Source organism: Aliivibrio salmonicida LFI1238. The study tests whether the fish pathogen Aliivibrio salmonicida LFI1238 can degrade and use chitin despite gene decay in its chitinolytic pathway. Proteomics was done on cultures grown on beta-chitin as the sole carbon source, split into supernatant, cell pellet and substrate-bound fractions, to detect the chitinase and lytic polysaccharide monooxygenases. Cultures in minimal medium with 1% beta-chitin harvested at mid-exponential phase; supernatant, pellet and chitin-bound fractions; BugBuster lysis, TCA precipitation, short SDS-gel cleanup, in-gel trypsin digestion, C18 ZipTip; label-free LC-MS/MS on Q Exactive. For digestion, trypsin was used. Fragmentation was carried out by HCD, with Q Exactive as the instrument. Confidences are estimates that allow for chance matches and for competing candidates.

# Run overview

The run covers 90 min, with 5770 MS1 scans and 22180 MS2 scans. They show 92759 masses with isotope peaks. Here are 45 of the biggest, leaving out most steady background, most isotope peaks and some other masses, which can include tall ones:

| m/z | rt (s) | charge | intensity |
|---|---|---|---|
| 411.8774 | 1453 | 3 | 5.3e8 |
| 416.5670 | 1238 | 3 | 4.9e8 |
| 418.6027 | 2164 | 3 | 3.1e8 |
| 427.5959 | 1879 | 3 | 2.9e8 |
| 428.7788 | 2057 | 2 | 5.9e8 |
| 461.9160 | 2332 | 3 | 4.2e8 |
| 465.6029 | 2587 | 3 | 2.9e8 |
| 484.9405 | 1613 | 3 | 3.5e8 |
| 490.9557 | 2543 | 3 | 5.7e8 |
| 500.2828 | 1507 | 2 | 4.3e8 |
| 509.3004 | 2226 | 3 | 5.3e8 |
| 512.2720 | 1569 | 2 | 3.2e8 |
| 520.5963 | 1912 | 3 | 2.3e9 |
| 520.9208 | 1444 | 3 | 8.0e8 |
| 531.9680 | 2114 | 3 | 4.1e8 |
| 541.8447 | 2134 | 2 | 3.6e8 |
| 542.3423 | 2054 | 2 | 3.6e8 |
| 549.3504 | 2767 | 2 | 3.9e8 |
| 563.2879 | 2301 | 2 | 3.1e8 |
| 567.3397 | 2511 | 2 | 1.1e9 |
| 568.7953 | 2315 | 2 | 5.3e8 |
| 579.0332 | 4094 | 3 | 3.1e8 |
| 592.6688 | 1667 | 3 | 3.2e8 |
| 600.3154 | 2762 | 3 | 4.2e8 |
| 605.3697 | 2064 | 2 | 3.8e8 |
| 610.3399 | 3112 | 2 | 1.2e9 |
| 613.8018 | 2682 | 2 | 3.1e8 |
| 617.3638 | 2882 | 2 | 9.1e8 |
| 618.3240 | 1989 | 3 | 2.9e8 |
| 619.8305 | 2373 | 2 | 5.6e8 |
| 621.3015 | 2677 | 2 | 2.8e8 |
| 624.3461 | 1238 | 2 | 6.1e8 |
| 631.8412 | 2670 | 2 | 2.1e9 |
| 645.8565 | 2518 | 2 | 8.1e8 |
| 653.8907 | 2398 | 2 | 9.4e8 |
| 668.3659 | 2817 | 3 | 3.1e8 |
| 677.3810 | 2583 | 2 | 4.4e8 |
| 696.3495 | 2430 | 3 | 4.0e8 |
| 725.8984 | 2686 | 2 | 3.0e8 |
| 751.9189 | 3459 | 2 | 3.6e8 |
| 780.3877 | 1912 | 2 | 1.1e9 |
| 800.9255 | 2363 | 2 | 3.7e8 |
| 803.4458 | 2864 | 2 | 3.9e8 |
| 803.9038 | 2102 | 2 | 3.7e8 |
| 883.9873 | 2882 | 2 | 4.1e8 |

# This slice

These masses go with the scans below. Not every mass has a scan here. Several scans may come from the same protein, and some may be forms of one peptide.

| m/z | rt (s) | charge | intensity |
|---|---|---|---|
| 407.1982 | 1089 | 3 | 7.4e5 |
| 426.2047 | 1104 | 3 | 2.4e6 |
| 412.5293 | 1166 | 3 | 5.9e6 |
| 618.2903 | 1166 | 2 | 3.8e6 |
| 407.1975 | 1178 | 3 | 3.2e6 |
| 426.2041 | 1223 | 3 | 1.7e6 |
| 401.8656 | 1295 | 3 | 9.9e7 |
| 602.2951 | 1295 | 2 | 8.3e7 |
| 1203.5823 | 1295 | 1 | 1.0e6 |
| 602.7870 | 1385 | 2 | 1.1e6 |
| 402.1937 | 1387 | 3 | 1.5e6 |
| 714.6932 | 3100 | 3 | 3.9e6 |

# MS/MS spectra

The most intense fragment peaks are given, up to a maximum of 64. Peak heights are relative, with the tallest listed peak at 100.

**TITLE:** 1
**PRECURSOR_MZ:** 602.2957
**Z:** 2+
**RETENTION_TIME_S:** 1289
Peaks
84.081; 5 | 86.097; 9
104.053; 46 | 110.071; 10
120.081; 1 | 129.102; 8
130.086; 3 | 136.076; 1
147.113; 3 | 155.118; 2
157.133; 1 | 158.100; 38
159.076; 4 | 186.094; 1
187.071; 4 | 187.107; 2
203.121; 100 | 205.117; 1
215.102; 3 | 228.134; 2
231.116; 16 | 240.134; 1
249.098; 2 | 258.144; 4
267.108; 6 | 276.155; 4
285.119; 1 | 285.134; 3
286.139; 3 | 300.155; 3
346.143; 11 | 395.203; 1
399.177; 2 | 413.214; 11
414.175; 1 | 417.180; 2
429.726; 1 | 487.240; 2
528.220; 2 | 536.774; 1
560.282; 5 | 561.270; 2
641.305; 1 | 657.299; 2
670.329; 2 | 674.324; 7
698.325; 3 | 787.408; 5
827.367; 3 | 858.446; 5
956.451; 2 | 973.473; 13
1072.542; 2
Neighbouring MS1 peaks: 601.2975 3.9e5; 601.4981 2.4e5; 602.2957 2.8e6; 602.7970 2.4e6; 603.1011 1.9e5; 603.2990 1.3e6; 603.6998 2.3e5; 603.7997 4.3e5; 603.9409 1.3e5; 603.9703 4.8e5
Potential peptides: {"MVDALNFHEK": 0.99}
Fragment assignments: 203.121 -> a2 | 104.053 -> imm M | 231.116 -> b2 | 973.473 -> y8 | 346.143 -> b3 | 413.214 -> y3 | 110.071 -> imm H | 86.097 -> imm L/I | 129.102 -> y1-H2O | 674.324 -> y5 | 267.108 -> internal HE | 787.408 -> y6 | 858.446 -> y7 | 84.081 -> imm K-NH3 | 560.282 -> y4 | 187.071 -> internal DA | 258.144 -> y2-H2O | 276.155 -> y2 | 159.076 -> internal DA-CO | 147.113 -> y1 | 215.102 -> internal VD | 286.139 -> internal VDA | 300.155 -> internal DAL | 130.086 -> y1-NH3 | 285.134 -> internal FH | 417.180 -> b4 | 1072.542 -> y9 | 399.177 -> internal NFH | 487.240 -> y8^2+ | 657.299 -> y5-NH3 | 528.220 -> internal NFHE | 249.098 -> internal HE-H2O | 956.451 -> y8-NH3 | 228.134 -> internal LN | 187.107 -> internal VD-CO | 120.081 -> imm F | 395.203 -> y3-H2O | 429.726 -> y7^2+ | 414.175 -> internal FHE | 536.774 -> y9^2+

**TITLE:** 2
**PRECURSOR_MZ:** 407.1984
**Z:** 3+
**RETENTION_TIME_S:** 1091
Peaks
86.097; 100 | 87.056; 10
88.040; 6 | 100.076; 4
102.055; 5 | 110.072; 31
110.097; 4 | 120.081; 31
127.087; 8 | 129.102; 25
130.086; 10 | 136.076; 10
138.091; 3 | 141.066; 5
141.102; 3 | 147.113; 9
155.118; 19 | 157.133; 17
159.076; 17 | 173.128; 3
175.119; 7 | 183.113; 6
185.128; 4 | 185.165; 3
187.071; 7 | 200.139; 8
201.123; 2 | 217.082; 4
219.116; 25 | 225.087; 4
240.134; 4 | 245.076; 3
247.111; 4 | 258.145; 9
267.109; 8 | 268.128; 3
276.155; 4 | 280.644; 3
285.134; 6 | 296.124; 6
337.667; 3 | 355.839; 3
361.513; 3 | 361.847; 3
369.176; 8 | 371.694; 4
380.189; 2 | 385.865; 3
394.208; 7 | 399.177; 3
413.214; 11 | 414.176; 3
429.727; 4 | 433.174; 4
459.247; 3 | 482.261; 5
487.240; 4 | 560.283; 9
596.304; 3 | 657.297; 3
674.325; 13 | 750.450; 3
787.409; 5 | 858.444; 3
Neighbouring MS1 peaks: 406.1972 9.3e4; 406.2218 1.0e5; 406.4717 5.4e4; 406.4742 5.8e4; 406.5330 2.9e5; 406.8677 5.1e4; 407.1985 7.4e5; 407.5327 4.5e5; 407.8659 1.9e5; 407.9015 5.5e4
Compared with scan 1, the neutral mass is about 16.00 Da heavier. Recurring here: scan 1's y2, y3, y4, y5, y6, y7, y7^2+ and y8^2+. Moved by the same mass: scan 1's b2 to 247.111, b4 to 433.174.
Potential peptides: {"M[Oxidation]VDALNFHEK": 0.99}
Fragment assignments: 86.097 -> imm L/I | 120.081 -> imm F | 110.072 -> imm H | 129.102 -> y1-H2O | 219.116 -> a2 | 157.133 -> internal AL-CO | 159.076 -> internal DA-CO | 674.325 -> y5 | 413.214 -> y3 | 87.056 -> imm N | 130.086 -> y1-NH3 | 147.113 -> y1 | 258.145 -> y2-H2O | 560.283 -> y4 | 369.176 -> b4-CH4SO | 267.109 -> internal HE | 187.071 -> internal DA | 394.208 -> y6^2+ | 285.134 -> internal FH | 183.113 -> b2-CH4SO | 88.040 -> imm D | 102.055 -> imm E | 787.409 -> y6 | 482.261 -> b5-CH4SO | 247.111 -> b2 | 276.155 -> y2 | 487.240 -> y8^2+ | 429.727 -> y7^2+ | 433.174 -> b4 | 185.128 -> internal AL | 385.865 -> precursor-CH4SO^3+ | 657.297 -> y5-NH3 | 858.444 -> y7 | 280.644 -> y4^2+ | 337.667 -> y5^2+ | 414.176 -> internal FHE | 596.304 -> b6-CH4SO | 399.177 -> internal NFH

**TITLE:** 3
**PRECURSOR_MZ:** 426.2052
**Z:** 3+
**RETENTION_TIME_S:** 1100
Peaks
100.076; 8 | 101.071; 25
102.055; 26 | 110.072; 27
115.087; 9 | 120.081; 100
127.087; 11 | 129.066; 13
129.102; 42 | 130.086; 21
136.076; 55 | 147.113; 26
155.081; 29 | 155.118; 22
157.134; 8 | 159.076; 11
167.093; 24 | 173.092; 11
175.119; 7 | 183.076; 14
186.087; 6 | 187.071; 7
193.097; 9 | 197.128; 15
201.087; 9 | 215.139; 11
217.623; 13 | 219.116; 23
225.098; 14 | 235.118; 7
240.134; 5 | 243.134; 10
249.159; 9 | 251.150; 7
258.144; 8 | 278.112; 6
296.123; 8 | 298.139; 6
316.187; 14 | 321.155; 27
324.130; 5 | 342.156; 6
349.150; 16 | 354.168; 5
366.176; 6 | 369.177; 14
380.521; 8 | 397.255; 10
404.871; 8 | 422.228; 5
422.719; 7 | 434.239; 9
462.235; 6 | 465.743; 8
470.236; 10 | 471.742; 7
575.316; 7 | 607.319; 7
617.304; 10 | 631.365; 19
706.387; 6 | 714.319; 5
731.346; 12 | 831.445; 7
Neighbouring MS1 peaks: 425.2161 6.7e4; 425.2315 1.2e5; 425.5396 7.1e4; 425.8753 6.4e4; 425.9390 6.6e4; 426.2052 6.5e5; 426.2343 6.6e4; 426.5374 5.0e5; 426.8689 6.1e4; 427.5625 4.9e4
Relative to scan 2, the neutral mass is about 57.02 Da heavier. Shared peaks include that scan's y1. Shifted by that mass, divided by the ion's charge: that scan's y3 to 470.236, y4 to 617.304, y5 to 731.346, y5^2+ to 366.176, y6^2+ to 422.719.
Potential peptides: {"M[Oxidation]VDALNFH[Carbamidomethyl]EK": 0.75, "other": 0.25}
Fragment assignments: 120.081 -> imm F | 129.102 -> y1-H2O | 110.072 -> imm H | 147.113 -> y1 | 102.055 -> imm E | 219.116 -> a2 | 130.086 -> y1-NH3 | 369.177 -> b4-CH4SO | 731.346 -> y5 | 470.236 -> y3 | 617.304 -> y4 | 404.871 -> precursor-CH4SO^3+ | 258.144 -> y2-H2O | 422.719 -> y6^2+ | 298.139 -> b3-CH4SO | 366.176 -> y5^2+ | 714.319 -> y5-NH3

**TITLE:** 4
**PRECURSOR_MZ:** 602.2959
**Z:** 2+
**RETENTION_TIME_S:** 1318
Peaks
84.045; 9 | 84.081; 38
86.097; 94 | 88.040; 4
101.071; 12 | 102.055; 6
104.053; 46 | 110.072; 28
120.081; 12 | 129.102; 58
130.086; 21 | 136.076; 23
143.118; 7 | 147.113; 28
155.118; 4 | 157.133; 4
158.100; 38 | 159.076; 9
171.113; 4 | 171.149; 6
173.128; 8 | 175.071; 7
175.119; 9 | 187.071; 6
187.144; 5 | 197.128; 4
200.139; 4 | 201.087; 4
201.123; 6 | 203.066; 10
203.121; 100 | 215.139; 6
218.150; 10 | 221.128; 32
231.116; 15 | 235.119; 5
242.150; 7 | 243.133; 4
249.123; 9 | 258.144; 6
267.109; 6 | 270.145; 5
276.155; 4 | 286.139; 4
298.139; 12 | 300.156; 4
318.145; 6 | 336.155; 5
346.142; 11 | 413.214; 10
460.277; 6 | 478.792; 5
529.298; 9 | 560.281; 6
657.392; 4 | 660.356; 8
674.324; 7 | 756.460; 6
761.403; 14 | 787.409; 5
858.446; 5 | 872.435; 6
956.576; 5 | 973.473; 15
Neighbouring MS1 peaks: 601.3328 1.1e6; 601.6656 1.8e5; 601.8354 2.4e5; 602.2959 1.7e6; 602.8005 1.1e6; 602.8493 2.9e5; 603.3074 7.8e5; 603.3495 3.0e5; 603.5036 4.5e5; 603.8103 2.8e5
Same precursor as scan 1 and at about the same time. Recurring here: that scan's y1, y2, y3, y4, y5, y6, y7 and y8.
Potential peptides: {"MVDALNFHEK": 0.99}
Fragment assignments: 203.121 -> a2 | 86.097 -> imm L/I | 129.102 -> y1-H2O | 104.053 -> imm M | 84.081 -> imm K-NH3 | 110.072 -> imm H | 147.113 -> y1 | 130.086 -> y1-NH3 | 231.116 -> b2 | 973.473 -> y8 | 120.081 -> imm F | 346.142 -> b3 | 413.214 -> y3 | 84.045 -> imm E-H2O | 159.076 -> internal DA-CO | 674.324 -> y5 | 187.071 -> internal DA | 318.145 -> a3 | 102.055 -> imm E | 258.144 -> y2-H2O | 560.281 -> y4 | 267.109 -> internal HE | 787.409 -> y6 | 858.446 -> y7 | 286.139 -> internal VDA | 300.156 -> internal DAL | 88.040 -> imm D | 276.155 -> y2
Further peaks fit a co-eluting peptide: TFSIVKPDAVK (2+), giving 249.123 -> b2 | 336.155 -> b3 | 529.298 -> y5 | 657.392 -> y6 | 756.460 -> y7 | 956.576 -> y9

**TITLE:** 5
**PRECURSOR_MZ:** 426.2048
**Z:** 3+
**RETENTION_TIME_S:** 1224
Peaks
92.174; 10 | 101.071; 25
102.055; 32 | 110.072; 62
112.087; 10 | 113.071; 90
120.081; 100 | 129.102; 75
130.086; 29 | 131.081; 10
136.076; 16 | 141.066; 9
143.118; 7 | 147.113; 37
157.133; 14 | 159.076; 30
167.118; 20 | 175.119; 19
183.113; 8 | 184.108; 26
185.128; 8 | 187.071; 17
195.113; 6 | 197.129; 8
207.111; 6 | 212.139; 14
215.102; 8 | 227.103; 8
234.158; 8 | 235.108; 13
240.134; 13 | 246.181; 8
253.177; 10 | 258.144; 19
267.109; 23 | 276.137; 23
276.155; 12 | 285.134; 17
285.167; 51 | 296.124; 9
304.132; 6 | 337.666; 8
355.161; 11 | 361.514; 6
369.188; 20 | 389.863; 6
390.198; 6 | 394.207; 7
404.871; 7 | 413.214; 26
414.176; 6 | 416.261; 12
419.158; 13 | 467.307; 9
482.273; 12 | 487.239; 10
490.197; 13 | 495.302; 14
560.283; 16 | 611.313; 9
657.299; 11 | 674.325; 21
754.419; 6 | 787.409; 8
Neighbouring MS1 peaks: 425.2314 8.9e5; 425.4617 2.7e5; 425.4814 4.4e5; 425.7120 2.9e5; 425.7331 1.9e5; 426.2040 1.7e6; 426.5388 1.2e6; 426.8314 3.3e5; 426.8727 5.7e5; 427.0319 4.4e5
Relative to scan 2, this peptide measures about 57.02 Da heavier. Recurring here: scan 2's y2, y3, y4, y5, y5^2+, y6, y6^2+ and y8^2+. Shifted by that mass: scan 2's b2 to 304.132, b4 to 490.197.
Potential peptides: {"[Carbamidomethyl]-M[Oxidation]VDALNFHEK": 0.75, "other": 0.25}
Fragment assignments: 120.081 -> imm F | 129.102 -> y1-H2O | 110.072 -> imm H | 147.113 -> y1 | 102.055 -> imm E | 130.086 -> y1-NH3 | 413.214 -> y3 | 276.137 -> a2 | 674.325 -> y5 | 258.144 -> y2-H2O | 560.283 -> y4 | 240.134 -> b2-CH4SO | 490.197 -> b4 | 419.158 -> b3 | 276.155 -> y2 | 355.161 -> b3-CH4SO | 657.299 -> y5-NH3 | 487.239 -> y8^2+ | 337.666 -> y5^2+ | 787.409 -> y6 | 394.207 -> y6^2+ | 404.871 -> precursor-CH4SO^3+ | 304.132 -> b2 | 207.111 -> y3^2+ | 414.176 -> internal FHE

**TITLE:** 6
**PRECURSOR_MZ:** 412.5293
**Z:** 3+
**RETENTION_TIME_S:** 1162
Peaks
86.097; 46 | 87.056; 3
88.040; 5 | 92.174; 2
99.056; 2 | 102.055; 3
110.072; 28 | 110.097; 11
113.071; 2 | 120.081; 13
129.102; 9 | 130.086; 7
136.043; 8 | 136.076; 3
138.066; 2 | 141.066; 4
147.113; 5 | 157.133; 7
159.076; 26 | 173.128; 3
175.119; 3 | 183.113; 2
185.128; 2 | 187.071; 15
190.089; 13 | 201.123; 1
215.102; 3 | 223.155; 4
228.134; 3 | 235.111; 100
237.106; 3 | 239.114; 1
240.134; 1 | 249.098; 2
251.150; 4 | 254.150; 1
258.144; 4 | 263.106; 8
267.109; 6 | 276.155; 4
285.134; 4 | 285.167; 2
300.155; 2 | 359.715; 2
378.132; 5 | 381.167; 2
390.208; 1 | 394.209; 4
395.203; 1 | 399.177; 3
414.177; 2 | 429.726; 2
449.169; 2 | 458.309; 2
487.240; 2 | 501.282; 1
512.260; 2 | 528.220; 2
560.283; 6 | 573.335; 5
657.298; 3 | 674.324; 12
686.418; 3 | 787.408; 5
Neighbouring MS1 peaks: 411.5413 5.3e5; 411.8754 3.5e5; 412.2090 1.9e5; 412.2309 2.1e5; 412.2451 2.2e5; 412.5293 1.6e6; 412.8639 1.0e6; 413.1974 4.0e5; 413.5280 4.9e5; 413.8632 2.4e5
Relative to scan 4, the neutral mass is about 31.99 Da heavier. Recurring here: that scan's y1, y2, y4, y5 and y6. Moved by the same mass: scan 4's b2 to 263.106, b3 to 378.132.
Potential peptides: {"M[Dioxidation]VDALNFHEK": 0.90}
Fragment assignments: 235.111 -> a2 | 86.097 -> imm L/I | 110.072 -> imm H | 159.076 -> internal DA-CO | 187.071 -> internal DA | 120.081 -> imm F | 674.324 -> y5 | 129.102 -> y1-H2O | 136.043 -> a1 | 263.106 -> b2 | 157.133 -> internal AL-CO | 130.086 -> y1-NH3 | 560.283 -> y4 | 267.109 -> internal HE | 378.132 -> b3 | 787.408 -> y6 | 147.113 -> y1 | 88.040 -> imm D | 285.134 -> internal FH | 394.209 -> y6^2+ | 258.144 -> y2-H2O | 276.155 -> y2 | 102.055 -> imm E | 399.177 -> internal NFH | 657.298 -> y5-NH3 | 87.056 -> imm N | 228.134 -> internal LN | 215.102 -> internal VD | 528.220 -> internal NFHE | 487.240 -> y8^2+ | 185.128 -> internal AL | 512.260 -> internal LNFH | 300.155 -> internal DAL | 414.177 -> internal FHE | 429.726 -> y7^2+ | 249.098 -> internal HE-H2O | 449.169 -> b4 | 395.203 -> y3-H2O | 239.114 -> internal HE-CO

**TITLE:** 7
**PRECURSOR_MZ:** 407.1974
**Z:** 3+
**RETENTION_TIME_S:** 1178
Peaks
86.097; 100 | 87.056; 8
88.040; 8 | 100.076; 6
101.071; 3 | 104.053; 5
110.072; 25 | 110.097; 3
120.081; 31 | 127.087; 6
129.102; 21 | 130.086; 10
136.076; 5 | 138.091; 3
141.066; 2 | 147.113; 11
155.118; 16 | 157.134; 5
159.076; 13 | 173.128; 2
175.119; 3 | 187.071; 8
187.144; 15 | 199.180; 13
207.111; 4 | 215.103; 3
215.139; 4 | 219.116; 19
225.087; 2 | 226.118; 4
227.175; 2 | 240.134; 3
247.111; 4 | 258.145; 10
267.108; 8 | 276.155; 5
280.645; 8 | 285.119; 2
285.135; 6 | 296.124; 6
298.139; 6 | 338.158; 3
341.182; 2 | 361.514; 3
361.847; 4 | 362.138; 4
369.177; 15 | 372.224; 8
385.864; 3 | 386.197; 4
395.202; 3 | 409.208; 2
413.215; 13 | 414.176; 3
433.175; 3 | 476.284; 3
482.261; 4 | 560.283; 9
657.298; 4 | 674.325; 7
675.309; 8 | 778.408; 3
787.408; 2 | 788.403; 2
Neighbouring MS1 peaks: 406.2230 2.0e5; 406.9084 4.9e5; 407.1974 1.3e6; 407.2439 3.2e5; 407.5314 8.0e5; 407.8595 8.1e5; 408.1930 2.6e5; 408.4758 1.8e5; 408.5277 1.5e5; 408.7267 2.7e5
The same precursor as scan 2. The peaks in common include that scan's b4, y1, y2, y3, y4, y4^2+, y5 and y6.
Potential peptides: {"M[Oxidation]VDALNFHEK": 0.99}
Fragment assignments: 86.097 -> imm L/I | 120.081 -> imm F | 110.072 -> imm H | 129.102 -> y1-H2O | 219.116 -> a2 | 369.177 -> b4-CH4SO | 413.215 -> y3 | 159.076 -> internal DA-CO | 147.113 -> y1 | 130.086 -> y1-NH3 | 258.145 -> y2-H2O | 560.283 -> y4 | 88.040 -> imm D | 280.645 -> y4^2+ | 267.108 -> internal HE | 187.071 -> internal DA | 87.056 -> imm N | 674.325 -> y5 | 285.135 -> internal FH | 298.139 -> b3-CH4SO | 276.155 -> y2 | 104.053 -> imm M | 362.138 -> b3 | 207.111 -> y3^2+ | 247.111 -> b2 | 386.197 -> precursor-CH4SO^3+ isotope | 482.261 -> b5-CH4SO | 657.298 -> y5-NH3 | 385.864 -> precursor-CH4SO^3+ | 414.176 -> internal FHE | 395.202 -> y3-H2O | 433.175 -> b4 | 215.103 -> internal VD | 787.408 -> y6

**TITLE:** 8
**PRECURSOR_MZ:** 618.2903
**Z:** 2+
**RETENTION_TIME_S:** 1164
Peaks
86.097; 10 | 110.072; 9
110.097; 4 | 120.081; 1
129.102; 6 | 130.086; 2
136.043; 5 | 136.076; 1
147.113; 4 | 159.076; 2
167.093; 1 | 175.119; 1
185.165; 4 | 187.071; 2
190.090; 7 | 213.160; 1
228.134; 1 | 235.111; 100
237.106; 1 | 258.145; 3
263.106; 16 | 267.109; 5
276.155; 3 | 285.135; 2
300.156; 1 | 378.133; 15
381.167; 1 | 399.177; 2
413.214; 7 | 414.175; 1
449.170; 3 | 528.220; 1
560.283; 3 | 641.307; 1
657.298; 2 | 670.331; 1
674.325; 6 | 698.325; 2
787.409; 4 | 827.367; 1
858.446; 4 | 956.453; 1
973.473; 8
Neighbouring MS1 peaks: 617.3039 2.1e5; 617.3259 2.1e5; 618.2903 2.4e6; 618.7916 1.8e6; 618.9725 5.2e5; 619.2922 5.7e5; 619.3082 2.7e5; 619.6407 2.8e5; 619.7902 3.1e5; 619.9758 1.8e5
Same neutral mass as scan 6, in a different charge state and at about the same time. Shared peaks include scan 6's b2, b3, b4, y1, y2, y4, y5 and y6.
Potential peptides: {"M[Dioxidation]VDALNFHEK": 0.85, "other": 0.15}
Fragment assignments: 235.111 -> a2 | 263.106 -> b2 | 378.133 -> b3 | 86.097 -> imm L/I | 110.072 -> imm H | 973.473 -> y8 | 413.214 -> y3 | 129.102 -> y1-H2O | 674.325 -> y5 | 136.043 -> a1 | 267.109 -> internal HE | 787.409 -> y6 | 858.446 -> y7 | 147.113 -> y1 | 449.170 -> b4 | 258.145 -> y2-H2O | 560.283 -> y4 | 276.155 -> y2 | 130.086 -> y1-NH3 | 285.135 -> internal FH | 159.076 -> internal DA-CO | 187.071 -> internal DA | 657.298 -> y5-NH3 | 399.177 -> internal NFH | 120.081 -> imm F | 414.175 -> internal FHE | 956.453 -> y8-NH3 | 300.156 -> internal DAL | 528.220 -> internal NFHE | 228.134 -> internal LN

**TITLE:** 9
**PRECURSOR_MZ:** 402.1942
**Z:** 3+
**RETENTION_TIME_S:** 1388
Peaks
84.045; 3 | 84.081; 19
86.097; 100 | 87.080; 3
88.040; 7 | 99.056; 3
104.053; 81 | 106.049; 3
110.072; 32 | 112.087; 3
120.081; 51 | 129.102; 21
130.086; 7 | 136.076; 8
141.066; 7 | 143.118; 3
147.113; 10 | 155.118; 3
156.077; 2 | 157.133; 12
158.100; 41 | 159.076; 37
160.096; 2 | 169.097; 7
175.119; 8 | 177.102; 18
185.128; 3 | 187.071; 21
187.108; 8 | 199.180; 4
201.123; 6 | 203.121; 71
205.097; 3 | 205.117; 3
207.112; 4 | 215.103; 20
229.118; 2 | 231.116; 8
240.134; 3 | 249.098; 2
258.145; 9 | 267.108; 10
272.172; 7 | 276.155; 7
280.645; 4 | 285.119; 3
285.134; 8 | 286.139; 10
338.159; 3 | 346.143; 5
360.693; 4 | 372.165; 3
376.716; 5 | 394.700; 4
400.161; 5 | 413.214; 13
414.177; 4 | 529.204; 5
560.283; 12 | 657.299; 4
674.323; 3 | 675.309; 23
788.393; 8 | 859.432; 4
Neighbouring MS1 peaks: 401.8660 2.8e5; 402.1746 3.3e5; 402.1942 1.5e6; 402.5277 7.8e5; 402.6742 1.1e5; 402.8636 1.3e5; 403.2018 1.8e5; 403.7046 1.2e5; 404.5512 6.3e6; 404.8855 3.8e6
Relative to scan 4, this peptide measures about 0.98 Da heavier. Recurring here: scan 4's b2, b3, y1, y2, y3 and y4. Moved by the same mass: that scan's y5 to 675.309, y6 to 788.393, y7 to 859.432.
Potential peptides: {"MVDALN[Deamidated]FHEK": 0.99}
Fragment assignments: 86.097 -> imm L/I | 104.053 -> imm M | 203.121 -> a2 | 120.081 -> imm F | 159.076 -> internal DA-CO | 110.072 -> imm H | 675.309 -> y5 | 129.102 -> y1-H2O | 187.071 -> internal DA | 215.103 -> internal VD | 84.081 -> imm K-NH3 | 413.214 -> y3 | 560.283 -> y4 | 157.133 -> internal AL-CO | 286.139 -> internal VDA | 147.113 -> y1 | 267.108 -> internal HE | 258.145 -> y2-H2O | 187.108 -> internal VD-CO | 285.134 -> internal FH | 788.393 -> y6 | 231.116 -> b2 | 88.040 -> imm D | 276.155 -> y2 | 130.086 -> y1-NH3 | 201.123 -> internal LN[Deamidated]-CO | 400.161 -> internal N[Deamidated]FH | 346.143 -> b3 | 529.204 -> internal N[Deamidated]FHE | 394.700 -> y6^2+ | 414.177 -> internal FHE | 280.645 -> y4^2+ | 657.299 -> y5-H2O | 859.432 -> y7 | 207.112 -> y3^2+ | 185.128 -> internal AL | 84.045 -> imm E-H2O | 338.159 -> y5^2+ | 229.118 -> internal LN[Deamidated] | 249.098 -> internal HE-H2O

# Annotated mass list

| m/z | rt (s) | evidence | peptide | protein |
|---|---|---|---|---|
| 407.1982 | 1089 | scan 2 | M[Oxidation]VDALNFHEK | Thioredoxin peroxidase (B6EK71) |
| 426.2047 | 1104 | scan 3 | M[Oxidation]VDALNFH[Carbamidomethyl]EK (uncertain) | Thioredoxin peroxidase (B6EK71), if the peptide is right |
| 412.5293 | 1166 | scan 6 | M[Dioxidation]VDALNFHEK | Thioredoxin peroxidase (B6EK71) |
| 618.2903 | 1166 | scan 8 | M[Dioxidation]VDALNFHEK | Thioredoxin peroxidase (B6EK71) |
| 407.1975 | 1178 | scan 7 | M[Oxidation]VDALNFHEK | Thioredoxin peroxidase (B6EK71) |
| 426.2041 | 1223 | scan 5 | [Carbamidomethyl]-M[Oxidation]VDALNFHEK (uncertain) | Thioredoxin peroxidase (B6EK71), if the peptide is right |
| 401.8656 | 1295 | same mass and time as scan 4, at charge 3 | MVDALNFHEK | Thioredoxin peroxidase (B6EK71) |
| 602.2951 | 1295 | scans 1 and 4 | MVDALNFHEK | Thioredoxin peroxidase (B6EK71) |
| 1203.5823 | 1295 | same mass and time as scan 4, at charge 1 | MVDALNFHEK | Thioredoxin peroxidase (B6EK71) |
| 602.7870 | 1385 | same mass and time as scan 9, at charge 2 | MVDALN[Deamidated]FHEK | Thioredoxin peroxidase (B6EK71) |
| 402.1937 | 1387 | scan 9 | MVDALN[Deamidated]FHEK | Thioredoxin peroxidase (B6EK71) |
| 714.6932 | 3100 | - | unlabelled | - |